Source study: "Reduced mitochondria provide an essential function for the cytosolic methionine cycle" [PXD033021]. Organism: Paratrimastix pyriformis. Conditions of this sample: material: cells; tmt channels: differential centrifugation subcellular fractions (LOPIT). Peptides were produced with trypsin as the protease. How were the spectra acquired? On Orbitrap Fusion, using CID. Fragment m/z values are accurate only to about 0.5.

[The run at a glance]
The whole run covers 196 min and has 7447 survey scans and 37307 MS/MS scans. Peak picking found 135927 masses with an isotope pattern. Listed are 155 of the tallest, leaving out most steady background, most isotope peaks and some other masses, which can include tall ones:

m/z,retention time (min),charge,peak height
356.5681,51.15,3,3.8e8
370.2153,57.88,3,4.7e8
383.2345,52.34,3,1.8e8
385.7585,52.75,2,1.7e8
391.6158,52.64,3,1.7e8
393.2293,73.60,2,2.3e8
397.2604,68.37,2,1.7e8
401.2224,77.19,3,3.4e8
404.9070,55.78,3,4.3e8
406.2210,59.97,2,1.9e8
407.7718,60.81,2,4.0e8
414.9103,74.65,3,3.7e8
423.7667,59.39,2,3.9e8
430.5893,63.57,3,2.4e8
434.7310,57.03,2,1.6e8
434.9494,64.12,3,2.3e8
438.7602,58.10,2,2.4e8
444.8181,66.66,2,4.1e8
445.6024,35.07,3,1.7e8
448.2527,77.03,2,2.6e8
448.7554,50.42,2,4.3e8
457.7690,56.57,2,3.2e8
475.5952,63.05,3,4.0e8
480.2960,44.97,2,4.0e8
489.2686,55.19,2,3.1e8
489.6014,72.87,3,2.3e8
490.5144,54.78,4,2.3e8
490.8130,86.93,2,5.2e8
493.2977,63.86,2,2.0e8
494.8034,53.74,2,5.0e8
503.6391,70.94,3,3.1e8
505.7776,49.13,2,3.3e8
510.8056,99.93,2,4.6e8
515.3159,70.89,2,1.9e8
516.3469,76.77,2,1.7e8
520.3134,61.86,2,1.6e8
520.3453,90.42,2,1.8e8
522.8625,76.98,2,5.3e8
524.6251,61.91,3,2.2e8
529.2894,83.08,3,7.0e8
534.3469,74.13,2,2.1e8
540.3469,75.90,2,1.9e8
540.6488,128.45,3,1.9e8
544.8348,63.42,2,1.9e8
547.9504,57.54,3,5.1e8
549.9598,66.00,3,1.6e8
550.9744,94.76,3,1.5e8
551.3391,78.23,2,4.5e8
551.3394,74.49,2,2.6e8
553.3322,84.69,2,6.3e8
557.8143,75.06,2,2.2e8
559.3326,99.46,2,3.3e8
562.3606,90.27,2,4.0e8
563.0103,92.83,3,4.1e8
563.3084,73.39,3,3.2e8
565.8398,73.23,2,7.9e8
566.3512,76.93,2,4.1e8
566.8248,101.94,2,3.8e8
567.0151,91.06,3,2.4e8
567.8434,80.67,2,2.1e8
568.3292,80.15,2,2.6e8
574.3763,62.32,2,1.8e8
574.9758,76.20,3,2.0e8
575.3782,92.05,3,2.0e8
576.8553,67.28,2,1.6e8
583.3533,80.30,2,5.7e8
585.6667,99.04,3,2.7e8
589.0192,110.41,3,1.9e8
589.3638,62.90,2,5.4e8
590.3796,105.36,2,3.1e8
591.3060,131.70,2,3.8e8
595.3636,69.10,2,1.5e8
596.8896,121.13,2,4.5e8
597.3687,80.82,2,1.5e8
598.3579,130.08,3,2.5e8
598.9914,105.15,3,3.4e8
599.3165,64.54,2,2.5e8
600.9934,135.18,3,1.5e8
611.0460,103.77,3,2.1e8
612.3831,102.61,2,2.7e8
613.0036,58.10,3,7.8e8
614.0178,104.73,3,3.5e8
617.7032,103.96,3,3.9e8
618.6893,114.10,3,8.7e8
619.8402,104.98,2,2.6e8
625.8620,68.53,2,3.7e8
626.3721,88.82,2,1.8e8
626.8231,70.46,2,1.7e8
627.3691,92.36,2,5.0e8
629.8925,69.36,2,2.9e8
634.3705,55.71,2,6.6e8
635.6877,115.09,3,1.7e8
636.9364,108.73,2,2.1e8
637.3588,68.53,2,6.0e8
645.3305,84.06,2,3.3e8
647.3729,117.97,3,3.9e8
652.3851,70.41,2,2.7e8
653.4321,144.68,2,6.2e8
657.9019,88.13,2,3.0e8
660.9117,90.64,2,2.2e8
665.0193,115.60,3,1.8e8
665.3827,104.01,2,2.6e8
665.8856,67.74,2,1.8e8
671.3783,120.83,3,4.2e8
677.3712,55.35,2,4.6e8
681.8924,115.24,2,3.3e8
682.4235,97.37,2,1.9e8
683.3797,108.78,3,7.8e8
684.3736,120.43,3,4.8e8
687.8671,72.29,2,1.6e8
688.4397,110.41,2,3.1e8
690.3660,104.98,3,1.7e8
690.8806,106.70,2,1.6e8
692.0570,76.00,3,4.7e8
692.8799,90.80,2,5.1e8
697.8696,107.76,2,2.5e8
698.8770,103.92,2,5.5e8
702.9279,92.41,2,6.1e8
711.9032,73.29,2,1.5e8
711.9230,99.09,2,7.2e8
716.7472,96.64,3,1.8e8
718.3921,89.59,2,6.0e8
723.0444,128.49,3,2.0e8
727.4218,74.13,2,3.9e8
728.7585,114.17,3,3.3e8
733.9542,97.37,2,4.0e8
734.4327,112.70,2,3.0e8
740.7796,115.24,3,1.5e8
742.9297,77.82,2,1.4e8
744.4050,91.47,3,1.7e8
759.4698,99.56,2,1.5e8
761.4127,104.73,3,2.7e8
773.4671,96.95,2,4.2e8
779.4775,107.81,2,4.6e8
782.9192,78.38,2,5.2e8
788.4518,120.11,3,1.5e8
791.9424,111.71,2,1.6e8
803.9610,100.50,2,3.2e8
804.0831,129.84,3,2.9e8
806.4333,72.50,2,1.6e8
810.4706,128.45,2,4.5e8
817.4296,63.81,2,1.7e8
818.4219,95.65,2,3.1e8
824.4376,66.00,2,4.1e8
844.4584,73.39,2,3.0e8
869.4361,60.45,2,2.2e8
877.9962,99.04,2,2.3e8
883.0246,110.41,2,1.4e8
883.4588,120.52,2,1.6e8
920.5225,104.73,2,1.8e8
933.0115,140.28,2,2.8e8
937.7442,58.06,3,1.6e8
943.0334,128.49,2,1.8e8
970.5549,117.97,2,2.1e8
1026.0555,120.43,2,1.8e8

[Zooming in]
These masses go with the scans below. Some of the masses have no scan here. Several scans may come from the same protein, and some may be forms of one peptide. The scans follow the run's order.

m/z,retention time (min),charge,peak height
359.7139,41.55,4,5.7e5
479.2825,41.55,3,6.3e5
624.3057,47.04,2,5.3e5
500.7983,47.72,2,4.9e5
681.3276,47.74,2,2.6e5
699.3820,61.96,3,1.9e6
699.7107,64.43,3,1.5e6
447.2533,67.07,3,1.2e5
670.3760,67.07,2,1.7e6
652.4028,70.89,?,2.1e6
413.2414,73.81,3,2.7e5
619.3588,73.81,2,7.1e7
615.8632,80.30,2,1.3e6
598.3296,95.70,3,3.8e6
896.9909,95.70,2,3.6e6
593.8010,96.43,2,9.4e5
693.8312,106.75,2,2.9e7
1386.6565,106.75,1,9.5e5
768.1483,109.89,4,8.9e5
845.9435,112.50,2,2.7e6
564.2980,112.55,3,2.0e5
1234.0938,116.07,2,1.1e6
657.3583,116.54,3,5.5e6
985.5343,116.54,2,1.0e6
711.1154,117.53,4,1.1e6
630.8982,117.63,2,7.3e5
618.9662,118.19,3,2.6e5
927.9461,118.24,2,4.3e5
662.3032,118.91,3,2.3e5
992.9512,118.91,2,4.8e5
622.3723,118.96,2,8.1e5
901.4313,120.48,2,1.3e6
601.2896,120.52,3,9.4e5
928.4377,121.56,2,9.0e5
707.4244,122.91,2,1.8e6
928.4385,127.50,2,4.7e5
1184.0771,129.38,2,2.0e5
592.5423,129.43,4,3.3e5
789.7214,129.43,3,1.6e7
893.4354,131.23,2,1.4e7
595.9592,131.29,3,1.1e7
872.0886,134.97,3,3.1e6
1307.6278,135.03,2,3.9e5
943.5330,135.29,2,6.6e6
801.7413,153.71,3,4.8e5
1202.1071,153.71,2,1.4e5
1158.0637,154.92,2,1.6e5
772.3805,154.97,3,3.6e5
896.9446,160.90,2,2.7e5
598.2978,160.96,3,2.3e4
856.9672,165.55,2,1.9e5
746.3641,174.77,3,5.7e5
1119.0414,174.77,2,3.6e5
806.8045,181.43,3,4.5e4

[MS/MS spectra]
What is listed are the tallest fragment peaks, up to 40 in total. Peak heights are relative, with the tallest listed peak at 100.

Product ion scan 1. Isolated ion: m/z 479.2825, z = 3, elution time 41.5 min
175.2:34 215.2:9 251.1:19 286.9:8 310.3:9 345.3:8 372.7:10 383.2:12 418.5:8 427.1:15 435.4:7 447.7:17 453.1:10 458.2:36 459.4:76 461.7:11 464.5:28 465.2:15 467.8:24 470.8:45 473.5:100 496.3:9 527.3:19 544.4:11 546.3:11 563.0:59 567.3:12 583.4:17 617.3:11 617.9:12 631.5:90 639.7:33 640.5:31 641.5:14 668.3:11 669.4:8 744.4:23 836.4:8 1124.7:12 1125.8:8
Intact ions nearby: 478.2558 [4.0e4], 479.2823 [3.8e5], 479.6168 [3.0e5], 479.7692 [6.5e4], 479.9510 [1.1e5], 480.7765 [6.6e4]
Matched peaks: 175.2 -> y(1), 383.2 -> y(3), 496.3 -> y(4), 567.3 -> y(5), 668.3 -> y(6), 836.4 -> y(8), 418.5 -> y(8)^2, 546.3 -> y(10)^2, 345.3 -> b(1), 251.1 -> b(2)^2, 435.4 -> b(6)^2, 470.8 -> b(7)^2, 527.3 -> b(8)^2, 1124.7 -> b(9), 563.0 -> b(9)^2, 631.5 -> b(10)^2, 459.4 -> y(9)-18^2, 583.4 -> b(3)-17, 461.7 -> b(7)-18^2, 473.5 -> parent-18^3, 1125.8 -> b(9) isotope
Sequence: (tmt)-DRVPATALAHR (99%)
Source protein: Uncharacterized protein (PAPYR_7827, A0ABQ8UC00)

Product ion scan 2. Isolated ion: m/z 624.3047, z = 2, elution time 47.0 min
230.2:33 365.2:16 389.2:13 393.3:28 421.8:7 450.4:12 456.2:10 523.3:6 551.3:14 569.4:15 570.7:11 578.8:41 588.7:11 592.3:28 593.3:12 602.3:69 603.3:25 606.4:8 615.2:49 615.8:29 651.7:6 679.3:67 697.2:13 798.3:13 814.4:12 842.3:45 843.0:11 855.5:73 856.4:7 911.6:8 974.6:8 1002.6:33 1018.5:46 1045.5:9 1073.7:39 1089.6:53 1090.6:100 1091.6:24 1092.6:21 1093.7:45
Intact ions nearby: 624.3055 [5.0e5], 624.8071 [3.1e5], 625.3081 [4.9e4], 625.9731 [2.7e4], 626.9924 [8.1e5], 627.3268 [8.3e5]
Matched peaks: 569.4 -> y(4), 697.2 -> y(5), 798.3 -> y(6), 855.5 -> y(7), 393.3 -> b(1), 450.4 -> b(2), 551.3 -> b(3), 679.3 -> b(4), 842.3 -> b(5), 1002.6 -> b(6), 1073.7 -> b(7), 389.2 -> y(3)-17, 365.2 -> a(1), 523.3 -> a(3), 814.4 -> a(5), 974.6 -> a(6), 1045.5 -> a(7), 615.2 -> parent-18^2, 856.4 -> y(7) isotope
Sequence: (tmt)-YGTQYC(cam)AR (99%)
Source protein: Hect e3 ubiquitin (PAPYR_5914, A0ABQ8UIW6)

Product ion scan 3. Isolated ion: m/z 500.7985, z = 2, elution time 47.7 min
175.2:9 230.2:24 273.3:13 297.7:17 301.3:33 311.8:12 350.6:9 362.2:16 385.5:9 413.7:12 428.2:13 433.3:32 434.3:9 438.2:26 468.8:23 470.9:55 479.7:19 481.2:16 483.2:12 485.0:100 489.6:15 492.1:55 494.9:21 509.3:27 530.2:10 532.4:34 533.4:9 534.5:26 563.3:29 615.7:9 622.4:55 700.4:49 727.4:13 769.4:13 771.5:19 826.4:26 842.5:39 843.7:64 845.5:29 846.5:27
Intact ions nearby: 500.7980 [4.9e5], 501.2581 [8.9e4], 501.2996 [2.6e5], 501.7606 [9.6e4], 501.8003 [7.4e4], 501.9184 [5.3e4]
Matched peaks: 175.2 -> y(1), 563.3 -> y(5), 700.4 -> y(6), 350.6 -> y(6)^2, 301.3 -> b(1), 438.2 -> b(2), 509.3 -> b(3), 622.4 -> b(4), 311.8 -> b(4)^2, 769.4 -> b(5), 826.4 -> b(6), 413.7 -> b(6)^2, 492.1 -> parent-18^2
Sequence: (tmt)-AHAIFGR (99%)
Source protein: Uncharacterized protein (PAPYR_10186, A0ABQ8U6J9)

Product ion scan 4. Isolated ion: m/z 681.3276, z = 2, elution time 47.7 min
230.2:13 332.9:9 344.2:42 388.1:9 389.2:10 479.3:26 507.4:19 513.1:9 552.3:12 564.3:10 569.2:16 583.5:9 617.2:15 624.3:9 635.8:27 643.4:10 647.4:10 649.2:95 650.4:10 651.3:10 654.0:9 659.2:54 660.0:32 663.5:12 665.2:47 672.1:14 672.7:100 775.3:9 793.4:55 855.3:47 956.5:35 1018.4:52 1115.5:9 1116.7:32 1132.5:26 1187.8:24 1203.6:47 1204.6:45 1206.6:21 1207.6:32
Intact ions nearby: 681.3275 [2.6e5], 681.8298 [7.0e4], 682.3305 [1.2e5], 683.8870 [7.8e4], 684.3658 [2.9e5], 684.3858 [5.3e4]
Relative to scan 2, the neutral mass is about 114.05 Da heavier. The peaks in common include that scan's y(4) and y(7). Shifted by that mass: that scan's b(1) to 507.4 (b(2) here), b(2) to 564.3 (b(3) here), b(3) to 665.2 (b(4) here), b(4) to 793.4 (b(5) here), b(5) to 956.5 (b(6) here).
Matched peaks: 569.2 -> y(4), 855.3 -> y(7), 1018.4 -> y(8), 344.2 -> b(1), 507.4 -> b(2), 564.3 -> b(3), 665.2 -> b(4), 793.4 -> b(5), 956.5 -> b(6), 1116.7 -> b(7), 1187.8 -> b(8), 388.1 -> y(3)-18, 389.2 -> y(3)-17, 552.3 -> y(4)-17, 647.4 -> b(4)-18, 775.3 -> b(5)-18, 479.3 -> a(2), 672.7 -> parent-18^2
Sequence: (tmt)-NYGTQYC(cam)AR (99%)
Source protein: Hect e3 ubiquitin (PAPYR_5914, A0ABQ8UIW6)

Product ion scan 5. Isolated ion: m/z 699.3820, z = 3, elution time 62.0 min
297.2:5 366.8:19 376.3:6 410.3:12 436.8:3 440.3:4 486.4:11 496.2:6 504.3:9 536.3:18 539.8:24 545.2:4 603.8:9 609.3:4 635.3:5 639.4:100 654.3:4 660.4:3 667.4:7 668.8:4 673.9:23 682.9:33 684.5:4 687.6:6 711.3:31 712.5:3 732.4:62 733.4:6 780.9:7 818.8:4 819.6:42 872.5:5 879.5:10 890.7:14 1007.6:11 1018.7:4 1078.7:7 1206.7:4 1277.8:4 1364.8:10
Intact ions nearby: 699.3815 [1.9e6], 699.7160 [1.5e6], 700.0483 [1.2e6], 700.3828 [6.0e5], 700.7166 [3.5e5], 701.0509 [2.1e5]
Matched peaks: 376.3 -> y(1), 536.3 -> y(2), 635.3 -> y(3), 732.4 -> y(4), 366.8 -> y(4)^2, 819.6 -> y(5), 410.3 -> y(5)^2, 890.7 -> y(6), 1018.7 -> y(7), 545.2 -> y(8)^2, 609.3 -> y(9)^2, 486.4 -> b(2), 711.3 -> b(4), 879.5 -> b(6), 440.3 -> b(6)^2, 1007.6 -> b(7), 504.3 -> b(7)^2, 1078.7 -> b(8), 539.8 -> b(8)^2, 1206.7 -> b(9), 603.8 -> b(9)^2, 1277.8 -> b(10), 639.4 -> b(10)^2, 1364.8 -> b(11), 682.9 -> b(11)^2, 780.9 -> b(13)^2, 872.5 -> y(6)-18, 684.5 -> y(11)-18^2, 673.9 -> b(11)-18^2, 712.5 -> b(4) isotope, 733.4 -> y(4) isotope
Sequence: (tmt)-QQPQPAQAQASPVC(cam)K(tmt) (99%)
Source protein: Beta-alanine synthase (PAPYR_7641, A0ABQ8UCJ0)

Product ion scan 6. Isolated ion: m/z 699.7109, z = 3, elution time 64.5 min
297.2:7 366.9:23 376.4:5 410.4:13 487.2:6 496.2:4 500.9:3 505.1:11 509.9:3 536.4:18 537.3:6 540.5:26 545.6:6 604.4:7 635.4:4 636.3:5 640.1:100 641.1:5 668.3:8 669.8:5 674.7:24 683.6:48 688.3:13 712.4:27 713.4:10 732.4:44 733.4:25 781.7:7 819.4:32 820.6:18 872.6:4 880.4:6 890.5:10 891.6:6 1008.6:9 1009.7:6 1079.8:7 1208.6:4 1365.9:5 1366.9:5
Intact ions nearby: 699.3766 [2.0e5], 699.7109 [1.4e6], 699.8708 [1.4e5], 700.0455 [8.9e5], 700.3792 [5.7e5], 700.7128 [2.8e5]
Compared with scan 5, this peptide measures about 0.99 Da heavier. Recurring here: scan 5's y(2), y(3), y(4), y(4)^2, y(5), y(5)^2, y(6) and y(8)^2.
Matched peaks: 376.4 -> y(1), 536.4 -> y(2), 635.4 -> y(3), 732.4 -> y(4), 366.9 -> y(4)^2, 819.4 -> y(5), 410.4 -> y(5)^2, 890.5 -> y(6), 509.9 -> y(7)^2, 545.6 -> y(8)^2, 487.2 -> b(2), 712.4 -> b(4), 880.4 -> b(6), 1008.6 -> b(7), 505.1 -> b(7)^2, 540.5 -> b(8)^2, 604.4 -> b(9)^2, 640.1 -> b(10)^2, 1365.9 -> b(11), 683.6 -> b(11)^2, 872.6 -> y(6)-18, 500.9 -> y(7)-18^2, 674.7 -> b(11)-18^2 or b(11)-17^2, 537.3 -> y(2) isotope, 713.4 -> b(4) isotope, 733.4 -> y(4) isotope, 820.6 -> y(5) isotope, 891.6 -> y(6) isotope, 1009.7 -> b(7) isotope, 1366.9 -> b(11) isotope
Sequence: (tmt)-Q(deam)QPQPAQAQASPVC(cam)K(tmt) (65%); (tmt)-QQ(deam)PQPAQAQASPVC(cam)K(tmt) (30%)
Source protein: Beta-alanine synthase (PAPYR_7641, A0ABQ8UCJ0)

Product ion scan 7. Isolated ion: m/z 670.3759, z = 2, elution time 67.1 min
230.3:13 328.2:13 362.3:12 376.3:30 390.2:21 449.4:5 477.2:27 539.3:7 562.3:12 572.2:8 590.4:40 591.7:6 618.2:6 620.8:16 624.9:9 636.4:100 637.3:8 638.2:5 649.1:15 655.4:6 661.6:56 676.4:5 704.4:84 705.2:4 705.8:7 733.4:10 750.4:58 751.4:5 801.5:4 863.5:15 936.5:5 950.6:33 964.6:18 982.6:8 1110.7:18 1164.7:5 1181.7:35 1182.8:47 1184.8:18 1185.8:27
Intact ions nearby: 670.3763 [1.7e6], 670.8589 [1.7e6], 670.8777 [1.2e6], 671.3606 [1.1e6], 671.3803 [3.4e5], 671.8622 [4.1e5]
Matched peaks: 376.3 -> y(1), 539.3 -> y(2), 636.4 -> y(3), 750.4 -> y(4), 863.5 -> y(5), 950.6 -> y(6), 390.2 -> b(1), 477.2 -> b(2), 590.4 -> b(3), 704.4 -> b(4), 801.5 -> b(5), 964.6 -> b(6), 618.2 -> y(3)-18, 733.4 -> y(4)-17, 572.2 -> b(3)-18, 362.3 -> a(1), 562.3 -> a(3), 676.4 -> a(4), 936.5 -> a(6), 661.6 -> parent-18^2, 637.3 -> y(3) isotope, 705.2 -> b(4) isotope, 751.4 -> y(4) isotope
Sequence: (tmt)-C(cam)SINPYK(tmt) (99%)
Source protein: Uncharacterized protein (PAPYR_10186, A0ABQ8U6J9)

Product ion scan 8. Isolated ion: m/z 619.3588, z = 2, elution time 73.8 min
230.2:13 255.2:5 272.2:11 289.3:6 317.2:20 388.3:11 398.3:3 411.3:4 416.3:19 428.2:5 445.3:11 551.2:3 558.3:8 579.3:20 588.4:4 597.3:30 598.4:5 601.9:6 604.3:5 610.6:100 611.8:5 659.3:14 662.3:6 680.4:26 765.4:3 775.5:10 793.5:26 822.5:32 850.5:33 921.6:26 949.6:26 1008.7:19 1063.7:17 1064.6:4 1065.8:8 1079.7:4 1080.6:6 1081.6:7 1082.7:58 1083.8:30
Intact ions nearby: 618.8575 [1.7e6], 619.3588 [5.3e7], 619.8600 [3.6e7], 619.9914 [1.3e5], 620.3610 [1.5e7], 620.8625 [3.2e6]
Matched peaks: 445.3 -> y(4), 558.3 -> y(5), 659.3 -> y(6), 822.5 -> y(7), 921.6 -> y(8), 317.2 -> b(1), 416.3 -> b(2), 579.3 -> b(3), 680.4 -> b(4), 793.5 -> b(5), 850.5 -> b(6), 949.6 -> b(7), 1063.7 -> b(8), 272.2 -> y(2)-17, 428.2 -> y(4)-17, 398.3 -> b(2)-18, 662.3 -> b(4)-18, 775.5 -> b(5)-18, 551.2 -> a(3), 388.3 -> y(3) or a(2), 610.6 -> parent-18^2, 1064.6 -> b(8) isotope
Sequence: (tmt)-SVYTIGVNR (99%)
Source protein: Beta-alanine synthase (PAPYR_7641, A0ABQ8UCJ0)

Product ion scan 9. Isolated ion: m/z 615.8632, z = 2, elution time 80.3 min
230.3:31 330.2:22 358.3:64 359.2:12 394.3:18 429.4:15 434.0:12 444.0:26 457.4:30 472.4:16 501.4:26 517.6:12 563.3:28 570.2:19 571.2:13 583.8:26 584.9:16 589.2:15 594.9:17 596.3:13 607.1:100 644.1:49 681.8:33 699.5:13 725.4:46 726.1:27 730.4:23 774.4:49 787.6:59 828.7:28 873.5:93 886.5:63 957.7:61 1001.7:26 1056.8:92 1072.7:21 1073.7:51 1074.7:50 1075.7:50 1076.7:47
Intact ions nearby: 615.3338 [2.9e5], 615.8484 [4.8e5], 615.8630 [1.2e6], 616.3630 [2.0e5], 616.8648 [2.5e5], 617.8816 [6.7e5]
Matched peaks: 501.4 -> y(5), 774.4 -> y(7), 873.5 -> y(8), 358.3 -> b(1), 457.4 -> b(2), 730.4 -> b(4), 787.6 -> b(5), 886.5 -> b(6), 957.7 -> b(7), 1056.8 -> b(8), 330.2 -> a(1), 429.4 -> a(2), 589.2 -> a(3), 607.1 -> parent-18^2, 359.2 -> b(1) isotope
Sequence: (tmt)-QVC(cam)LGVAVR (95%)
Source protein: Ecotropic viral integration site 5 protein (PAPYR_11138, A0ABQ8U7C1)

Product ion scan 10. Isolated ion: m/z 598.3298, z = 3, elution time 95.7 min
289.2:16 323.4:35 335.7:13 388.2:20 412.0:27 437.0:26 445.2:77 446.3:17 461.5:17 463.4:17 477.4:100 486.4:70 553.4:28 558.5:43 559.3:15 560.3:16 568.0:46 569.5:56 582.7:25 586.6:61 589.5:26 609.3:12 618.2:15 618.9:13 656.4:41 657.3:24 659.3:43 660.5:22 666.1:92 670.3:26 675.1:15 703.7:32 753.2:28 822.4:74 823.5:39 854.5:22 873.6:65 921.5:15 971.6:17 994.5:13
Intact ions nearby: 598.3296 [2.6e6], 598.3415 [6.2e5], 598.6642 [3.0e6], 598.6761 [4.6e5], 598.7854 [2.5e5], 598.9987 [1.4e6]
Relative to scan 8, this peptide measures about 555.26 Da heavier. Shared peaks include that scan's y(4), y(5), y(6), y(7) and y(8). Shifted by that mass: scan 8's b(2) to 971.6 (b(8) here).
Matched peaks: 289.2 -> y(2), 388.2 -> y(3), 445.2 -> y(4), 558.5 -> y(5), 659.3 -> y(6), 822.4 -> y(7), 412.0 -> y(7)^2, 921.5 -> y(8), 461.5 -> y(8)^2, 670.3 -> b(5), 335.7 -> b(5)^2, 437.0 -> b(7)^2, 971.6 -> b(8), 568.0 -> b(9)^2, 618.2 -> b(10)^2, 675.1 -> b(11)^2, 703.7 -> b(12)^2, 753.2 -> b(13)^2, 553.4 -> y(10)-18^2, 854.5 -> b(7)-18, 477.4 -> b(8)-18^2, 609.3 -> b(10)-18^2, 666.1 -> b(11)-18^2, 486.4 -> b(8)^2 or b(3), 446.3 -> y(4) isotope, 559.3 -> y(5) isotope, 660.5 -> y(6) isotope, 823.5 -> y(7) isotope
Sequence: (tmt)-NAAIAN(deam)SVYTIGVNR (85%); (tmt)-N(deam)AAIANSVYTIGVNR (10%)
Source protein: Beta-alanine synthase (PAPYR_7641, A0ABQ8UCJ0)

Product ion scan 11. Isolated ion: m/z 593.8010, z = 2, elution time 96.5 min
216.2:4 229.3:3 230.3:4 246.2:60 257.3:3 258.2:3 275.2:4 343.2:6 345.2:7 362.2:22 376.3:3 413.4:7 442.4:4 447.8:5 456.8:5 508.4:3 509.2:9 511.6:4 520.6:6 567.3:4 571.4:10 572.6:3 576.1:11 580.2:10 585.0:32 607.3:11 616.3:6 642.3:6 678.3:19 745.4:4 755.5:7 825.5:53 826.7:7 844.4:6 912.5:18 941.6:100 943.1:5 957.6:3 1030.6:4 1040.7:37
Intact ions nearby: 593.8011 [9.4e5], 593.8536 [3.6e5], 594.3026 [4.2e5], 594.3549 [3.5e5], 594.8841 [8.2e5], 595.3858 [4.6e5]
Matched peaks: 275.2 -> y(2), 362.2 -> y(3), 509.2 -> y(4), 580.2 -> y(5), 508.4 -> b(2), 607.3 -> b(3), 678.3 -> b(4), 825.5 -> b(5), 912.5 -> b(6), 1040.7 -> b(7), 585.0 -> parent-18^2
Sequence: (tmt)-DYVAFSQQ (99%)
Source protein: Hect e3 ubiquitin (PAPYR_5914, A0ABQ8UIW6)

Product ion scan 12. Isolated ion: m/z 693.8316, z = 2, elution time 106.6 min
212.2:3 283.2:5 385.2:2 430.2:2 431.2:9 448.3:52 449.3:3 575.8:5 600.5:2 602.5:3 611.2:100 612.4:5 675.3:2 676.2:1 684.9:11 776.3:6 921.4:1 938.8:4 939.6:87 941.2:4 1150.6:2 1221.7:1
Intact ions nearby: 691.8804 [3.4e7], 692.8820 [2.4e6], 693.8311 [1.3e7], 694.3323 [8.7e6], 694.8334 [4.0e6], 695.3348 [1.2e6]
Matched peaks: 448.3 -> y(4), 611.2 -> y(5), 675.3 -> b(4), 776.3 -> b(5), 939.6 -> b(6), 1150.6 -> b(8), 1221.7 -> b(9), 430.2 -> y(4)-18, 431.2 -> y(4)-17, 921.4 -> b(6)-18, 684.9 -> parent-18^2, 449.3 -> y(4) isotope, 612.4 -> y(5) isotope
Sequence: (tmt)-VGC(cam)ETYPNAF (99%)
Source protein: Beta-alanine synthase (PAPYR_7641, A0ABQ8UCJ0)

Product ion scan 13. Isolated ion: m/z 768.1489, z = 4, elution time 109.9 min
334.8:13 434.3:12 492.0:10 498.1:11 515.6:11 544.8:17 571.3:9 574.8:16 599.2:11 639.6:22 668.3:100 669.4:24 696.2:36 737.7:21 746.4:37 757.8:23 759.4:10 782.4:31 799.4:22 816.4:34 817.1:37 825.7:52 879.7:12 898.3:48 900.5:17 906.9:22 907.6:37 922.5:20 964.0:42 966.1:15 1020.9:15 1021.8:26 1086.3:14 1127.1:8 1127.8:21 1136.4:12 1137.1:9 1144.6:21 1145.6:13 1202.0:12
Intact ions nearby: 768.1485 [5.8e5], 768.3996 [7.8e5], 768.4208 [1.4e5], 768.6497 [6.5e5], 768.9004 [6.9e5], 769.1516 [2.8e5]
Matched peaks: 434.3 -> y(3), 571.3 -> y(4), 668.3 -> y(5), 334.8 -> y(5)^2, 799.4 -> y(6), 900.5 -> y(7), 1144.6 -> y(9), 574.8 -> b(9)^2, 639.6 -> b(10)^2, 696.2 -> b(11)^2, 746.4 -> b(12)^2, 825.7 -> b(14)^2, 906.9 -> b(15)^2, 964.0 -> b(16)^2, 1020.9 -> b(17)^2, 1136.4 -> b(19)^2, 1202.0 -> b(20)^2, 879.7 -> b(22)^3, 922.5 -> b(23)^3, 966.1 -> b(24)^3, 737.7 -> b(12)-18^2, 782.4 -> b(13)^2 or y(6)-17, 669.4 -> y(5) isotope, 1145.6 -> y(9) isotope
Sequence: (tmt)-IVRPVAPGEELTASYIDETMPHQMR (99%)
Source protein: Ecotropic viral integration site 5 protein (PAPYR_11138, A0ABQ8U7C1)

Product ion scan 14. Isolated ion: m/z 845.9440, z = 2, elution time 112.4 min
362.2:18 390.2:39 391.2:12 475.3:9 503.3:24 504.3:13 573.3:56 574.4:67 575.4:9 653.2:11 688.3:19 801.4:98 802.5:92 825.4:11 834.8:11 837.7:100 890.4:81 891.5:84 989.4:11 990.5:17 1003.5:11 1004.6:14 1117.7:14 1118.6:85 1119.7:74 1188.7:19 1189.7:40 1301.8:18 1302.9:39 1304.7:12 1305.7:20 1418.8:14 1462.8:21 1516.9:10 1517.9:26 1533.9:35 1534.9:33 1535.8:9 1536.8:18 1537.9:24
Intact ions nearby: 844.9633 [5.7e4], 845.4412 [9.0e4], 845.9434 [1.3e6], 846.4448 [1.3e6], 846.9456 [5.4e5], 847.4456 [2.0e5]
Matched peaks: 573.3 -> y(4), 801.4 -> y(6), 1003.5 -> y(8), 1117.7 -> y(9), 1188.7 -> y(10), 1301.8 -> y(11), 390.2 -> b(1), 503.3 -> b(2), 574.4 -> b(3), 688.3 -> b(4), 890.4 -> b(6), 989.4 -> b(7), 1118.6 -> b(8), 1304.7 -> b(9), 1516.9 -> b(11), 362.2 -> a(1), 475.3 -> a(2), 391.2 -> b(1) isotope, 575.4 -> b(3) isotope, 1119.7 -> b(8) isotope
Sequence: (tmt)-C(cam)LANSDVEWIVR (99%)
Source protein: Hect e3 ubiquitin (PAPYR_5914, A0ABQ8UIW6)

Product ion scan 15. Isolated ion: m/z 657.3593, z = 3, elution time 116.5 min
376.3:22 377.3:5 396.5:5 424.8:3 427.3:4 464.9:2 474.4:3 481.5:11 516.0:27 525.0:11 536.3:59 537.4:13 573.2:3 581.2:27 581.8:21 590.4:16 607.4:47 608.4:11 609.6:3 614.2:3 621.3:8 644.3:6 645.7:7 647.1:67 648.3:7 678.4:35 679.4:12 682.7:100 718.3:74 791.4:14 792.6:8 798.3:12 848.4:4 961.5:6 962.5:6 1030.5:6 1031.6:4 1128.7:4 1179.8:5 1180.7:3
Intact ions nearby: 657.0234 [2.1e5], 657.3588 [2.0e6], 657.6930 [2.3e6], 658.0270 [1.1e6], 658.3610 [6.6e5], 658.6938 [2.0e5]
Matched peaks: 376.3 -> y(1), 536.3 -> y(2), 607.4 -> y(3), 678.4 -> y(4), 573.2 -> b(3), 644.3 -> b(4), 848.4 -> b(6), 961.5 -> b(7), 481.5 -> b(7)^2, 525.0 -> b(8)^2, 647.1 -> b(10)^2, 682.7 -> b(11)^2, 718.3 -> b(12)^2, 798.3 -> b(13)^2, 427.3 -> b(2)-18, 1030.5 -> b(8)-18, 516.0 -> b(8)-18^2, 581.2 -> b(9)-18^2 or y(9)-18^2, 590.4 -> b(9)^2 or y(9)^2, 791.4 -> y(5) or b(5), 377.3 -> y(1) isotope, 537.4 -> y(2) isotope, 608.4 -> y(3) isotope, 679.4 -> y(4) isotope, 1031.6 -> b(8)-18 isotope
Sequence: (tmt)-SQQAFGLSMIAAC(cam)K(tmt) (99%)
Source protein: Hect e3 ubiquitin (PAPYR_5914, A0ABQ8UIW6)

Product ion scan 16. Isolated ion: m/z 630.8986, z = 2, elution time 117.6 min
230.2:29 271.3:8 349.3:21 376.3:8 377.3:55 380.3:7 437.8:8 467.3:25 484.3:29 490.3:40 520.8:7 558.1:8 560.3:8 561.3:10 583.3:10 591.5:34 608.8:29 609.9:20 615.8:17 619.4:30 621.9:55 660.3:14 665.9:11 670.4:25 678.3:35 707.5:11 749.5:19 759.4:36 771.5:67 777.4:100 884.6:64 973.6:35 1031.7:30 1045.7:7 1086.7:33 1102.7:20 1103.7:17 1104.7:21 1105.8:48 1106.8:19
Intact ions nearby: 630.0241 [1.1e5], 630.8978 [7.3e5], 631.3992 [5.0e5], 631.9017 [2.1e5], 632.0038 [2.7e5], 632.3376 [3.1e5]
Matched peaks: 484.3 -> y(4), 583.3 -> y(5), 670.4 -> y(6), 771.5 -> y(7), 884.6 -> y(8), 377.3 -> b(1), 490.3 -> b(2), 591.5 -> b(3), 678.3 -> b(4), 777.4 -> b(5), 973.6 -> b(7), 1086.7 -> b(8), 271.3 -> y(2)-17, 467.3 -> y(4)-17, 660.3 -> b(4)-18, 759.4 -> b(5)-18, 349.3 -> a(1), 749.5 -> a(5), 621.9 -> parent-18^2
Sequence: (tmt)-FLTSVPVIR (99%)
Source protein: Cyclin-like domain-containing protein (PAPYR_5906, A0ABQ8UKX0)

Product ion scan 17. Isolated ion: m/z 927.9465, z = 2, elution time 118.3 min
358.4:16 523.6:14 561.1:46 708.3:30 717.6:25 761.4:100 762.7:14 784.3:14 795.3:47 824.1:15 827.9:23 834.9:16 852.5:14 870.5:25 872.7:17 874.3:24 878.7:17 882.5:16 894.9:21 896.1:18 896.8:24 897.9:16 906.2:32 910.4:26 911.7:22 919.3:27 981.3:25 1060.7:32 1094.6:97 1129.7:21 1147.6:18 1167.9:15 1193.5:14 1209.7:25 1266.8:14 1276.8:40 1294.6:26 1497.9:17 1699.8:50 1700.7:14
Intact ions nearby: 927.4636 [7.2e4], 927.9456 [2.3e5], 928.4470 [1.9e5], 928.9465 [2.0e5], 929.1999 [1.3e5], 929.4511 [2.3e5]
Matched peaks: 561.1 -> y(5), 708.3 -> y(6), 795.3 -> y(7), 981.3 -> y(8), 1094.6 -> y(9), 1209.7 -> y(10), 1497.9 -> y(12), 358.4 -> b(1), 761.4 -> b(4), 874.3 -> b(5), 1060.7 -> b(6), 1147.6 -> b(7), 1294.6 -> b(8), 1129.7 -> b(7)-18, 919.3 -> parent-18^2
Sequence: (tmt)-QC(cam)QDIWSFPMTGR (99%)
Source protein: Beta-alanine synthase (PAPYR_7641, A0ABQ8UCJ0)

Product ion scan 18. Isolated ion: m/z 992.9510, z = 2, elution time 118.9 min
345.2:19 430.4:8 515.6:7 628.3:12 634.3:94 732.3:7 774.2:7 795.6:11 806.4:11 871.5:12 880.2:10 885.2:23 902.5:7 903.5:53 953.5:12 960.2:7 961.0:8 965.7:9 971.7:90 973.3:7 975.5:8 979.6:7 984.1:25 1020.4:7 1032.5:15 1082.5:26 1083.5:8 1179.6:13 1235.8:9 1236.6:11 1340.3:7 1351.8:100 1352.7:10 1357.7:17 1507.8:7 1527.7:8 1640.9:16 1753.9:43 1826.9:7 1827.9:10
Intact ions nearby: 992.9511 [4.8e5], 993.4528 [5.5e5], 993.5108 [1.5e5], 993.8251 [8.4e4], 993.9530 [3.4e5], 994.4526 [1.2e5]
Matched peaks: 634.3 -> y(6), 806.4 -> y(8), 953.5 -> y(9), 1082.5 -> y(10), 1357.7 -> y(12), 1527.7 -> y(14), 1640.9 -> y(15), 345.2 -> b(1), 515.6 -> b(3), 628.3 -> b(4), 903.5 -> b(6), 1032.5 -> b(7), 1179.6 -> b(8), 1236.6 -> b(9), 1351.8 -> b(10), 1507.8 -> b(12), 1753.9 -> b(14), 732.3 -> y(7)-17, 430.4 -> a(2), 984.1 -> parent-18^2, 1083.5 -> y(10) isotope, 1352.7 -> b(10) isotope
Sequence: (tmt)-DIGIC(cam)DEFGDGVMDGR (99%)
Source protein: a variant or close relative of Hect e3 ubiquitin (PAPYR_5914, A0ABQ8UIW6)

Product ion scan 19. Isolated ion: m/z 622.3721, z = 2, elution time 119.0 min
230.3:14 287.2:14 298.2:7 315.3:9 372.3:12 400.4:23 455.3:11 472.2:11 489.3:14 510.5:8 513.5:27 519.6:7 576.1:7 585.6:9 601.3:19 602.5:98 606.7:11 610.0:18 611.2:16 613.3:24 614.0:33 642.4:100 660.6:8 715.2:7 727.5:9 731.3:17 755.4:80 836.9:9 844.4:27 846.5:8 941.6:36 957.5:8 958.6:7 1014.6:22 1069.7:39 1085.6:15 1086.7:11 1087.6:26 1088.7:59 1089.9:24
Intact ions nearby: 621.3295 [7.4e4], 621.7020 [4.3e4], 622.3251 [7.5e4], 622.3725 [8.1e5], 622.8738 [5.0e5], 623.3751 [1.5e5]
Matched peaks: 489.3 -> y(3), 602.5 -> y(4), 731.3 -> y(5), 844.4 -> y(6), 957.5 -> y(7), 287.2 -> b(1), 400.4 -> b(2), 513.5 -> b(3), 642.4 -> b(4), 755.4 -> b(5), 941.6 -> b(6), 1069.7 -> b(7), 472.2 -> y(3)-17, 372.3 -> a(2), 727.5 -> a(5), 613.3 -> parent-18^2
Sequence: (tmt)-GLLEIWQR (99%)
Source protein: Uncharacterized protein (PAPYR_5486, A0ABQ8UMM6)

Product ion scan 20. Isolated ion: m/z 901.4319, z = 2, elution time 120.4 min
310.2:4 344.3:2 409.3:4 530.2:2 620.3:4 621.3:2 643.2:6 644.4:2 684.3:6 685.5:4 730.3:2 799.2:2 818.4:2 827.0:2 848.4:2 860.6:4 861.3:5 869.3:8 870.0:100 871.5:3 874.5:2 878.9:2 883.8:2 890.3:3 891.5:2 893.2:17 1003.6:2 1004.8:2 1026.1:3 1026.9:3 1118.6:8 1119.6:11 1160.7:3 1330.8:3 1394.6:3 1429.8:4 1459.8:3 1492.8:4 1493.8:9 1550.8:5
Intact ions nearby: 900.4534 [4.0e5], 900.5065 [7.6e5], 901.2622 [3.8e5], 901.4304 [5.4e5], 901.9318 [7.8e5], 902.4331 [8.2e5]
Matched peaks: 310.2 -> y(3), 409.3 -> y(4), 684.3 -> y(6), 344.3 -> b(1), 530.2 -> b(2), 1003.6 -> b(6), 1118.6 -> b(7), 1492.8 -> b(10)
Sequence: (tmt)-NWLSC(cam)IDM(ox)QVGPH (99%)
Source protein: Hect e3 ubiquitin (PAPYR_5914, A0ABQ8UIW6)

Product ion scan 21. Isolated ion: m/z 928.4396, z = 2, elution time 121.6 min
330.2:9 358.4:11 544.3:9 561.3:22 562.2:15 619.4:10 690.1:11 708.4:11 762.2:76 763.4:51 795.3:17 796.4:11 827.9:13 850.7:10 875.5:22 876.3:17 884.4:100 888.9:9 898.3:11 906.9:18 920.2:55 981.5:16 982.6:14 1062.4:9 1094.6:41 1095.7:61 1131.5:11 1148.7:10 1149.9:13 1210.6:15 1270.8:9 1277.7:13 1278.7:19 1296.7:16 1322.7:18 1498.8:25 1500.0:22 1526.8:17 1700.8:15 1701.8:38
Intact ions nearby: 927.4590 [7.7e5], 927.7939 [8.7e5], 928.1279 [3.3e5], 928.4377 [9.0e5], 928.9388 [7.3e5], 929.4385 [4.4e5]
Relative to scan 17, the neutral mass is about 0.99 Da heavier. Recurring here: scan 17's b(1), y(5), y(6), y(7), y(8) and y(9).
Matched peaks: 561.3 -> y(5), 708.4 -> y(6), 795.3 -> y(7), 981.5 -> y(8), 1094.6 -> y(9), 1498.8 -> y(12), 358.4 -> b(1), 762.2 -> b(4), 875.5 -> b(5), 1148.7 -> b(7), 544.3 -> y(5)-17, 1131.5 -> b(7)-17, 1277.7 -> b(8)-18, 1278.7 -> b(8)-17, 330.2 -> a(1), 619.4 -> a(3), 1500.0 -> y(12) isotope
Sequence: (tmt)-QC(cam)Q(deam)DIWSFPMTGR (80%); something else (20%)
Source protein: Beta-alanine synthase (PAPYR_7641, A0ABQ8UCJ0), if the peptide is right

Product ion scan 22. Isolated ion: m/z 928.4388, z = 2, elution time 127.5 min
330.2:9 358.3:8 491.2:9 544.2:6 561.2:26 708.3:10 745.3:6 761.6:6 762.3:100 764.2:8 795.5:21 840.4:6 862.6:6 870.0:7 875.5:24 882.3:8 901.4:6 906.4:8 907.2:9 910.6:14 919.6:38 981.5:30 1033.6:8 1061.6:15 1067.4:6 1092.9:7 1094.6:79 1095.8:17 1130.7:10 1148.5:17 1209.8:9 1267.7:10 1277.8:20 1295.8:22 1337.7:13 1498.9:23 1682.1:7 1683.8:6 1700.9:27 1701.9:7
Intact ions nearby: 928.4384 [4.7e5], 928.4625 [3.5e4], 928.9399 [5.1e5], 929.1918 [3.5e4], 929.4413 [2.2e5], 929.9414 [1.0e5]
Against scan 17, the neutral mass is about 0.98 Da heavier. Recurring here: that scan's b(1), y(5), y(6), y(7), y(8), y(9) and y(10).
Matched peaks: 561.2 -> y(5), 708.3 -> y(6), 795.5 -> y(7), 981.5 -> y(8), 491.2 -> y(8)^2, 1094.6 -> y(9), 1209.8 -> y(10), 1498.9 -> y(12), 358.3 -> b(1), 762.3 -> b(4), 875.5 -> b(5), 1061.6 -> b(6), 1148.5 -> b(7), 1295.8 -> b(8), 1682.1 -> b(12), 544.2 -> y(5)-17, 745.3 -> b(4)-17, 1130.7 -> b(7)-18, 1277.8 -> b(8)-18, 330.2 -> a(1), 1033.6 -> a(6), 1267.7 -> a(8), 919.6 -> parent-18^2, 1095.8 -> y(9) isotope
Sequence: (tmt)-QC(cam)Q(deam)DIWSFPMTGR (80%); (tmt)-Q(deam)C(cam)QDIWSFPMTGR (20%)
Source protein: Beta-alanine synthase (PAPYR_7641, A0ABQ8UCJ0)

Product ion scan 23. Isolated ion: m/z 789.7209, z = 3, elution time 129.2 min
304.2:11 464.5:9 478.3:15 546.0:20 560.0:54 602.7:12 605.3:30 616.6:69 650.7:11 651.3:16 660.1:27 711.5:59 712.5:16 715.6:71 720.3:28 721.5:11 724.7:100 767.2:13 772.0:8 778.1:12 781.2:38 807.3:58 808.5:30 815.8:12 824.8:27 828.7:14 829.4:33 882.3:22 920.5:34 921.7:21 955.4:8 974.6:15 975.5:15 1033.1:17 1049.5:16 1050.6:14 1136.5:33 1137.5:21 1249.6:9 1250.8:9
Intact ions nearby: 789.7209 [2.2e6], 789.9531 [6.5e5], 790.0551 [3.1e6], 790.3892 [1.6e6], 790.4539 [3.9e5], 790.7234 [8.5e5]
Matched peaks: 304.2 -> y(2), 605.3 -> y(4), 720.3 -> y(5), 807.3 -> y(6), 920.5 -> y(7), 1049.5 -> y(8), 1136.5 -> y(9), 1249.6 -> y(10), 711.5 -> b(5), 955.4 -> b(7), 478.3 -> b(7)^2, 560.0 -> b(8)^2, 616.6 -> b(9)^2, 660.1 -> b(10)^2, 724.7 -> b(11)^2, 781.2 -> b(12)^2, 824.8 -> b(13)^2, 882.3 -> b(14)^2, 715.6 -> b(11)-18^2, 712.5 -> b(5) isotope, 721.5 -> y(5) isotope, 921.7 -> y(7) isotope, 1137.5 -> y(9) isotope, 1250.8 -> y(10) isotope
Sequence: (tmt)-GSHSLPFYLSEISDWDER (99%)
Source protein: Hect e3 ubiquitin (PAPYR_5914, A0ABQ8UIW6)

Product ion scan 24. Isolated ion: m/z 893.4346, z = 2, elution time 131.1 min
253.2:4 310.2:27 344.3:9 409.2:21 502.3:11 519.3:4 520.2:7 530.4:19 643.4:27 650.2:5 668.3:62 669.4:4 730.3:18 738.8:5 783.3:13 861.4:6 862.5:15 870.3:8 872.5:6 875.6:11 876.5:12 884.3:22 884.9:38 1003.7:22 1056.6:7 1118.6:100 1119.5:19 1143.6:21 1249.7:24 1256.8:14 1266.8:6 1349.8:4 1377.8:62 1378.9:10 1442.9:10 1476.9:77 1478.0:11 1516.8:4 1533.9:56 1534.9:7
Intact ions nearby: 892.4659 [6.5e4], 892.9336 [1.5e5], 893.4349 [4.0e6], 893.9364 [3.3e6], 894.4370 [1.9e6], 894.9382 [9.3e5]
Relative to scan 20, the neutral mass is about 15.99 Da lighter. The peaks in common include scan 20's b(1), b(2), b(6), b(7), y(3) and y(4). Moved by the same mass: scan 20's b(10) to 1476.9, y(6) to 668.3.
Matched peaks: 253.2 -> y(2), 310.2 -> y(3), 409.2 -> y(4), 668.3 -> y(6), 783.3 -> y(7), 1056.6 -> y(9), 1143.6 -> y(10), 1256.8 -> y(11), 1442.9 -> y(12), 344.3 -> b(1), 530.4 -> b(2), 643.4 -> b(3), 730.3 -> b(4), 1003.7 -> b(6), 1118.6 -> b(7), 1249.7 -> b(8), 1377.8 -> b(9), 1476.9 -> b(10), 1533.9 -> b(11), 519.3 -> y(5)-18, 872.5 -> b(5)-18, 1516.8 -> b(11)-17, 502.3 -> a(2), 862.5 -> a(5), 1349.8 -> a(9), 884.9 -> parent-18^2, 669.4 -> y(6) isotope, 1119.5 -> b(7) isotope, 1378.9 -> b(9) isotope, 1478.0 -> b(10) isotope, 1534.9 -> b(11) isotope
Sequence: (tmt)-NWLSC(cam)IDMQVGPH (99%)
Source protein: Hect e3 ubiquitin (PAPYR_5914, A0ABQ8UIW6)

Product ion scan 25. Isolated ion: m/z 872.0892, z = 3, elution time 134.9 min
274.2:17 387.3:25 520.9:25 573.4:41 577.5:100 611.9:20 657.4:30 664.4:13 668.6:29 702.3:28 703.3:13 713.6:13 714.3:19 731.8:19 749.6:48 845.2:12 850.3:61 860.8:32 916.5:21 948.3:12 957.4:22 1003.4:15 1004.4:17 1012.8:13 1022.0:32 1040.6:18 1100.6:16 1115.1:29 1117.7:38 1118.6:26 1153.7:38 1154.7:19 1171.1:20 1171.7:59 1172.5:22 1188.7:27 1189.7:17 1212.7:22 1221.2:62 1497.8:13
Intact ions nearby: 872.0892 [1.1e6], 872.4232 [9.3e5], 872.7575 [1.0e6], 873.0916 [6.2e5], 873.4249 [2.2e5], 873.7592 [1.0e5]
Against scan 14, the neutral mass is about 923.37 Da heavier. The peaks in common include scan 14's y(4), y(8), y(9) and y(10). Shifted by that mass: scan 14's b(3) to 1497.8 (b(11) here).
Matched peaks: 274.2 -> y(2), 387.3 -> y(3), 573.4 -> y(4), 702.3 -> y(5), 916.5 -> y(7), 1003.4 -> y(8), 1117.7 -> y(9), 1188.7 -> y(10), 731.8 -> y(12)^2, 845.2 -> y(14)^2, 664.4 -> b(4), 1040.6 -> b(7), 520.9 -> b(7)^2, 1153.7 -> b(8), 577.5 -> b(8)^2, 657.4 -> b(9)^2, 714.3 -> b(10)^2, 1497.8 -> b(11), 749.6 -> b(11)^2, 850.3 -> b(13)^2, 957.4 -> b(15)^2, 1171.1 -> b(18)^2, 1100.6 -> y(9)-17, 703.3 -> y(5) isotope, 1118.6 -> y(9) isotope, 1154.7 -> b(8) isotope, 1189.7 -> y(10) isotope
Sequence: (tmt)-AEAYDM(ox)NLC(cam)LANSDVEWIVR (99%)
Source protein: Hect e3 ubiquitin (PAPYR_5914, A0ABQ8UIW6)

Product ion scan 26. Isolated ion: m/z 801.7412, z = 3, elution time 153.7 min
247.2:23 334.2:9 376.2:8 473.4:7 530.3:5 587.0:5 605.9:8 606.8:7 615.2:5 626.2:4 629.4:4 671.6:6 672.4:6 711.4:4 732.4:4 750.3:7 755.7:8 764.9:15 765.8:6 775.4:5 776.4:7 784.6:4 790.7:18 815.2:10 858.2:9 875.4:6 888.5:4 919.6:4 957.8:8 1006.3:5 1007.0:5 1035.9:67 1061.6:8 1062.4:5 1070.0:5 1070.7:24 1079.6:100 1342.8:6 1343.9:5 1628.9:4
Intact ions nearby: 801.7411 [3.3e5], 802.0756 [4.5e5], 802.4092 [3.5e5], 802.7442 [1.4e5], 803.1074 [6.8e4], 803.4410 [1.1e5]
Matched peaks: 247.2 -> y(2), 334.2 -> y(3), 776.4 -> y(7), 875.4 -> y(8), 1061.6 -> y(9), 587.0 -> b(10)^2, 1342.8 -> b(12), 764.9 -> b(13)^2, 858.2 -> b(15)^2, 1035.9 -> b(18)^2, 755.7 -> b(13)-18^2, 1070.0 -> b(19)-18^2, 473.4 -> a(3), 1062.4 -> y(9) isotope, 1343.9 -> b(12) isotope
Sequence: (tmt)-LSAGGPETETGLWVSQNISPM (90%)
Source protein: Ecotropic viral integration site 5 protein (PAPYR_11138, A0ABQ8U7C1)

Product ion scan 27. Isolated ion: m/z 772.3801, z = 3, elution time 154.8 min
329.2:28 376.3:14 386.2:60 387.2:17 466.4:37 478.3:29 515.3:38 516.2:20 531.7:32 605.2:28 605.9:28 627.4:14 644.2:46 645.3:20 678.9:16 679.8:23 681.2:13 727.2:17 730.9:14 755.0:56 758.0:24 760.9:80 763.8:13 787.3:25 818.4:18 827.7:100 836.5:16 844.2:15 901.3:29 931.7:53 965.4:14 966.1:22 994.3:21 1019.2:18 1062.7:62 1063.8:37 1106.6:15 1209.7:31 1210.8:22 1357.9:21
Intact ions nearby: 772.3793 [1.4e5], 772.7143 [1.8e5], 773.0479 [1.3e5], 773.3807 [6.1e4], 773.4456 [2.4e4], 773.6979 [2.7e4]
Matched peaks: 329.2 -> y(3), 386.2 -> y(4), 515.3 -> y(5), 644.2 -> y(6), 844.2 -> y(8), 1106.6 -> y(10), 627.4 -> y(11)^2, 478.3 -> b(2), 818.4 -> b(5), 931.7 -> b(6), 466.4 -> b(6)^2, 1062.7 -> b(7), 531.7 -> b(7)^2, 1209.7 -> b(8), 678.9 -> b(9)^2, 836.5 -> b(12)^2, 901.3 -> b(13)^2, 965.4 -> b(14)^2, 994.3 -> b(15)^2, 827.7 -> b(12)-18^2, 387.2 -> y(4) isotope, 645.3 -> y(6) isotope, 1063.8 -> b(7) isotope, 1210.8 -> b(8) isotope
Sequence: (tmt)-TFPENIMFFDSLEEGPGR (99%)
Source protein: Ecotropic viral integration site 5 protein (PAPYR_11138, A0ABQ8U7C1)

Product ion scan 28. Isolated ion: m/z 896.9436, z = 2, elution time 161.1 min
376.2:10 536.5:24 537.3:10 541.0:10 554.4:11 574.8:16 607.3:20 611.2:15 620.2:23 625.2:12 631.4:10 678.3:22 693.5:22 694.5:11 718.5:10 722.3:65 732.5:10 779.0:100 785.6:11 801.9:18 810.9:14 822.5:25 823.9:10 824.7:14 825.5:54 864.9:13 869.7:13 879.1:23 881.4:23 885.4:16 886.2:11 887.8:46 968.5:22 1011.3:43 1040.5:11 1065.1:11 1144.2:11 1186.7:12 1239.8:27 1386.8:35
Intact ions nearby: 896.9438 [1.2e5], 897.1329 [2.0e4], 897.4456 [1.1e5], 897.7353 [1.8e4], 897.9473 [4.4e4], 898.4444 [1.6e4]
Compared with scan 11, the neutral mass is about 606.29 Da heavier. The peaks in common include scan 11's b(3), b(4), b(5) and b(7). Moved by the same mass: scan 11's y(2) to 881.4 (y(8) here), y(3) to 968.5 (y(9) here), y(5) to 1186.7 (y(11) here).
Matched peaks: 554.4 -> y(5), 881.4 -> y(8), 968.5 -> y(9), 1186.7 -> y(11), 607.3 -> b(3), 678.3 -> b(4), 825.5 -> b(5), 1040.5 -> b(7), 1239.8 -> b(9), 1386.8 -> b(10), 887.8 -> parent-18^2
Sequence: (tmt)-DYVAFSQQAFGLSM (99%)
Source protein: Hect e3 ubiquitin (PAPYR_5914, A0ABQ8UIW6)

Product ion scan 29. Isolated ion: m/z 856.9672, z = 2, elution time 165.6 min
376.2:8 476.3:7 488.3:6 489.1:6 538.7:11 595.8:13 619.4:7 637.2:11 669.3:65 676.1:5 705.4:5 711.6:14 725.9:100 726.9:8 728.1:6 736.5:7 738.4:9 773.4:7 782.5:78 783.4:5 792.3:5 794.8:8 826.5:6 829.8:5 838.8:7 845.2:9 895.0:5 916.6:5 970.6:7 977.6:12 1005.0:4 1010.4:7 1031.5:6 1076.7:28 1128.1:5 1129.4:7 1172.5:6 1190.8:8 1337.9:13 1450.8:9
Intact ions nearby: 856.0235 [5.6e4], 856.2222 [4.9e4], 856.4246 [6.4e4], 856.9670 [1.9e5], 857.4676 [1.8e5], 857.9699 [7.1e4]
Matched peaks: 376.2 -> y(3), 637.2 -> y(6), 736.5 -> y(7), 476.3 -> b(2), 705.4 -> b(4), 792.3 -> b(5), 977.6 -> b(7), 1076.7 -> b(8), 1190.8 -> b(10), 1337.9 -> b(11), 1450.8 -> b(12), 619.4 -> y(6)-18
Sequence: (tmt)-FVTQSGQVGGFILM (99%)
Source protein: a variant or close relative of Hect e3 ubiquitin (PAPYR_5914, A0ABQ8UIW6)

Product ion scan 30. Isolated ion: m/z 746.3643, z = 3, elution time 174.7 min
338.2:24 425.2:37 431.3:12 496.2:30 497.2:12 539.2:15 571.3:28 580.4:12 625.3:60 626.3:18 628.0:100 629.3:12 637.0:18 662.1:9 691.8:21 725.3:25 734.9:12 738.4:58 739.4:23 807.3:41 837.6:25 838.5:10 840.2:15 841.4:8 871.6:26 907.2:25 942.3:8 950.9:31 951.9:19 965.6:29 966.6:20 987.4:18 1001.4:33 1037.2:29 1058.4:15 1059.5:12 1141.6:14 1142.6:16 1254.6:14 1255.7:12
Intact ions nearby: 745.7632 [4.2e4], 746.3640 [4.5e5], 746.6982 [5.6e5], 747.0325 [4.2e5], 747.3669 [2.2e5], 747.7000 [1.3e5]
Matched peaks: 338.2 -> y(2), 425.2 -> y(3), 496.2 -> y(4), 625.3 -> y(5), 738.4 -> y(6), 837.6 -> y(7), 965.6 -> y(8), 539.2 -> b(3), 725.3 -> b(4), 840.2 -> b(5), 987.4 -> b(6), 1058.4 -> b(7), 580.4 -> b(8)^2, 637.0 -> b(9)^2, 807.3 -> b(12)^2, 871.6 -> b(13)^2, 907.2 -> b(14)^2, 950.9 -> b(15)^2, 571.3 -> b(8)-18^2, 628.0 -> b(9)-18^2, 691.8 -> b(10)-18^2, 497.2 -> y(4) isotope, 626.3 -> y(5) isotope, 739.4 -> y(6) isotope, 838.5 -> y(7) isotope, 841.4 -> b(5) isotope, 966.6 -> y(8) isotope, 1059.5 -> b(7) isotope
Sequence: (tmt)-GTC(triox)WDFATIQVLEASYR (85%); something else (15%)
Source protein: Hect e3 ubiquitin (PAPYR_5914, A0ABQ8UIW6)

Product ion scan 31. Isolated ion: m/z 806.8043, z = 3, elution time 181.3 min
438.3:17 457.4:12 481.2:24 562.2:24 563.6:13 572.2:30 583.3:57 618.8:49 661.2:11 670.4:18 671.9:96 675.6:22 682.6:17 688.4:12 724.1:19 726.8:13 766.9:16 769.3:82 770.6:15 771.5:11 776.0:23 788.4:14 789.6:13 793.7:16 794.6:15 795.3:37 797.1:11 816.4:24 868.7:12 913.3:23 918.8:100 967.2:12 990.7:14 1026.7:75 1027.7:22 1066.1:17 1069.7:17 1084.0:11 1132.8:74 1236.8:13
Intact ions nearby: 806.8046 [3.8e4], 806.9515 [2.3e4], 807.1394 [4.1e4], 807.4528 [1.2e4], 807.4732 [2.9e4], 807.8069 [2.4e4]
Matched peaks: 583.3 -> y(5), 769.3 -> y(6), 868.7 -> y(7), 1069.7 -> y(9), 572.2 -> b(4), 913.3 -> b(7), 1026.7 -> b(8), 1236.8 -> b(10), 618.8 -> b(10)^2, 675.6 -> b(11)^2, 776.0 -> b(13)^2, 918.8 -> b(15)^2, 967.2 -> b(16)^2, 1066.1 -> b(18)^2, 766.9 -> b(13)-18^2, 816.4 -> b(14)-18^2, 1027.7 -> b(8) isotope
Sequence: (tmt)-GALTPDELPILNSVWPVVLR (90%)
Source protein: CMP/dCMP-type deaminase domain-containing protein (PAPYR_5573, A0ABQ8UH92)

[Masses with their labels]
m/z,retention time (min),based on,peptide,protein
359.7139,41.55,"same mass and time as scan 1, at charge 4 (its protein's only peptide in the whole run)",(tmt)-DRVPATALAHR,Uncharacterized protein (A0ABQ8UC00) (rests on one peptide)
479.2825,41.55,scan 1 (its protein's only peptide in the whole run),(tmt)-DRVPATALAHR,Uncharacterized protein (A0ABQ8UC00) (rests on one peptide)
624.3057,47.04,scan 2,(tmt)-YGTQYC(cam)AR,Hect e3 ubiquitin (A0ABQ8UIW6)
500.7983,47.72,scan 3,(tmt)-AHAIFGR,Uncharacterized protein (A0ABQ8U6J9)
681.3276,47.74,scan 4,(tmt)-NYGTQYC(cam)AR,Hect e3 ubiquitin (A0ABQ8UIW6)
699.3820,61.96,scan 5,(tmt)-QQPQPAQAQASPVC(cam)K(tmt),Beta-alanine synthase (A0ABQ8UCJ0)
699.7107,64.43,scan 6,(tmt)-Q(deam)QPQPAQAQASPVC(cam)K(tmt) (site uncertain),Beta-alanine synthase (A0ABQ8UCJ0)
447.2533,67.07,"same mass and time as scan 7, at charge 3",(tmt)-C(cam)SINPYK(tmt),Uncharacterized protein (A0ABQ8U6J9)
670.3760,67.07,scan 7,(tmt)-C(cam)SINPYK(tmt),Uncharacterized protein (A0ABQ8U6J9)
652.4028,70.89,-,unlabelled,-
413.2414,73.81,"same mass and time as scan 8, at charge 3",(tmt)-SVYTIGVNR,Beta-alanine synthase (A0ABQ8UCJ0)
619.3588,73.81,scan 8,(tmt)-SVYTIGVNR,Beta-alanine synthase (A0ABQ8UCJ0)
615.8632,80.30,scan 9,(tmt)-QVC(cam)LGVAVR,Ecotropic viral integration site 5 protein (A0ABQ8U7C1)
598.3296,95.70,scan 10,(tmt)-NAAIAN(deam)SVYTIGVNR (site uncertain),Beta-alanine synthase (A0ABQ8UCJ0)
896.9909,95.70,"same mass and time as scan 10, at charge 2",(tmt)-NAAIAN(deam)SVYTIGVNR (site uncertain),Beta-alanine synthase (A0ABQ8UCJ0)
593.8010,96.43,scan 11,(tmt)-DYVAFSQQ,Hect e3 ubiquitin (A0ABQ8UIW6)
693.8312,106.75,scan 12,(tmt)-VGC(cam)ETYPNAF,Beta-alanine synthase (A0ABQ8UCJ0)
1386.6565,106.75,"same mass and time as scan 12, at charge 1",(tmt)-VGC(cam)ETYPNAF,Beta-alanine synthase (A0ABQ8UCJ0)
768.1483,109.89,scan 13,(tmt)-IVRPVAPGEELTASYIDETMPHQMR,Ecotropic viral integration site 5 protein (A0ABQ8U7C1)
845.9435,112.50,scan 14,(tmt)-C(cam)LANSDVEWIVR,Hect e3 ubiquitin (A0ABQ8UIW6)
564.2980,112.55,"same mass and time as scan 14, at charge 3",(tmt)-C(cam)LANSDVEWIVR,Hect e3 ubiquitin (A0ABQ8UIW6)
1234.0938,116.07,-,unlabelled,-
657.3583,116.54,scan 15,(tmt)-SQQAFGLSMIAAC(cam)K(tmt),Hect e3 ubiquitin (A0ABQ8UIW6)
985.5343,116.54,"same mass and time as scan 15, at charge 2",(tmt)-SQQAFGLSMIAAC(cam)K(tmt),Hect e3 ubiquitin (A0ABQ8UIW6)
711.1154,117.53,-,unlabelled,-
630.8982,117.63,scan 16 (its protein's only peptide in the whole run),(tmt)-FLTSVPVIR,Cyclin-like domain-containing protein (A0ABQ8UKX0) (rests on one peptide)
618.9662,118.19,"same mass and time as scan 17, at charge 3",(tmt)-QC(cam)QDIWSFPMTGR,Beta-alanine synthase (A0ABQ8UCJ0)
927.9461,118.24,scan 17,(tmt)-QC(cam)QDIWSFPMTGR,Beta-alanine synthase (A0ABQ8UCJ0)
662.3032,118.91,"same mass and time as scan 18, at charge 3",(tmt)-DIGIC(cam)DEFGDGVMDGR,a variant or close relative of Hect e3 ubiquitin (A0ABQ8UIW6)
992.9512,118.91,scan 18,(tmt)-DIGIC(cam)DEFGDGVMDGR,a variant or close relative of Hect e3 ubiquitin (A0ABQ8UIW6)
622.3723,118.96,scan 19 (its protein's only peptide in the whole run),(tmt)-GLLEIWQR,Uncharacterized protein (A0ABQ8UMM6) (rests on one peptide)
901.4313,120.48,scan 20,(tmt)-NWLSC(cam)IDM(ox)QVGPH,Hect e3 ubiquitin (A0ABQ8UIW6)
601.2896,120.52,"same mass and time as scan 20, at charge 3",(tmt)-NWLSC(cam)IDM(ox)QVGPH,Hect e3 ubiquitin (A0ABQ8UIW6)
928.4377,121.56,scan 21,(tmt)-QC(cam)Q(deam)DIWSFPMTGR (uncertain),"Beta-alanine synthase (A0ABQ8UCJ0), if the peptide is right"
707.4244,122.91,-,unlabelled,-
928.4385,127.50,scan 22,(tmt)-QC(cam)Q(deam)DIWSFPMTGR (site uncertain),Beta-alanine synthase (A0ABQ8UCJ0)
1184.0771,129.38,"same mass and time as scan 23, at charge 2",(tmt)-GSHSLPFYLSEISDWDER,Hect e3 ubiquitin (A0ABQ8UIW6)
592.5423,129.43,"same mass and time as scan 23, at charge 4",(tmt)-GSHSLPFYLSEISDWDER,Hect e3 ubiquitin (A0ABQ8UIW6)
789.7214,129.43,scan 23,(tmt)-GSHSLPFYLSEISDWDER,Hect e3 ubiquitin (A0ABQ8UIW6)
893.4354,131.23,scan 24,(tmt)-NWLSC(cam)IDMQVGPH,Hect e3 ubiquitin (A0ABQ8UIW6)
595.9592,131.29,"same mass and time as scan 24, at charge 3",(tmt)-NWLSC(cam)IDMQVGPH,Hect e3 ubiquitin (A0ABQ8UIW6)
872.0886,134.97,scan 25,(tmt)-AEAYDM(ox)NLC(cam)LANSDVEWIVR,Hect e3 ubiquitin (A0ABQ8UIW6)
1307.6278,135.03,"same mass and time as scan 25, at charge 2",(tmt)-AEAYDM(ox)NLC(cam)LANSDVEWIVR,Hect e3 ubiquitin (A0ABQ8UIW6)
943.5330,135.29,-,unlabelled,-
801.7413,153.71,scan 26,(tmt)-LSAGGPETETGLWVSQNISPM,Ecotropic viral integration site 5 protein (A0ABQ8U7C1)
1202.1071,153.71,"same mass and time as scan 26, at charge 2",(tmt)-LSAGGPETETGLWVSQNISPM,Ecotropic viral integration site 5 protein (A0ABQ8U7C1)
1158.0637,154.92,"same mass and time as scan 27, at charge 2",(tmt)-TFPENIMFFDSLEEGPGR,Ecotropic viral integration site 5 protein (A0ABQ8U7C1)
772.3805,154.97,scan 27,(tmt)-TFPENIMFFDSLEEGPGR,Ecotropic viral integration site 5 protein (A0ABQ8U7C1)
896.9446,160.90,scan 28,(tmt)-DYVAFSQQAFGLSM,Hect e3 ubiquitin (A0ABQ8UIW6)
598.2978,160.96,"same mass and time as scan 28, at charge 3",(tmt)-DYVAFSQQAFGLSM,Hect e3 ubiquitin (A0ABQ8UIW6)
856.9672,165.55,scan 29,(tmt)-FVTQSGQVGGFILM,a variant or close relative of Hect e3 ubiquitin (A0ABQ8UIW6)
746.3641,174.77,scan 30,(tmt)-GTC(triox)WDFATIQVLEASYR,Hect e3 ubiquitin (A0ABQ8UIW6)
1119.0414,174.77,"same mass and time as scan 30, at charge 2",(tmt)-GTC(triox)WDFATIQVLEASYR,Hect e3 ubiquitin (A0ABQ8UIW6)
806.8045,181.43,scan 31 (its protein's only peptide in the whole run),(tmt)-GALTPDELPILNSVWPVVLR,CMP/dCMP-type deaminase domain-containing protein (A0ABQ8UH92) (rests on one peptide)

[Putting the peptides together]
- Scans 2, 4, 11, 14, 15, 18, 20, 23, 24, 25, 28, 29 and 30: 12 peptides of Hect e3 ubiquitin (PAPYR_5914, A0ABQ8UIW6) or of its close relatives.
- Scans 3 and 7: 2 peptides of Uncharacterized protein (PAPYR_10186, A0ABQ8U6J9). These scans cover residues 3-9 and 66-72 of its 233 residues.
- Scans 5, 6, 8, 10, 12, 17 and 22: 5 peptides of Beta-alanine synthase (PAPYR_7641, A0ABQ8UCJ0). These scans cover residues 277-301, 352-364 and 396-410 of its 410 residues. Scan 21 may belong here too.
- Scans 9, 13, 26 and 27: 4 peptides of Ecotropic viral integration site 5 protein (PAPYR_11138, A0ABQ8U7C1). These scans cover residues 80-97, 553-561, 731-751 and 928-952 of its 981 residues.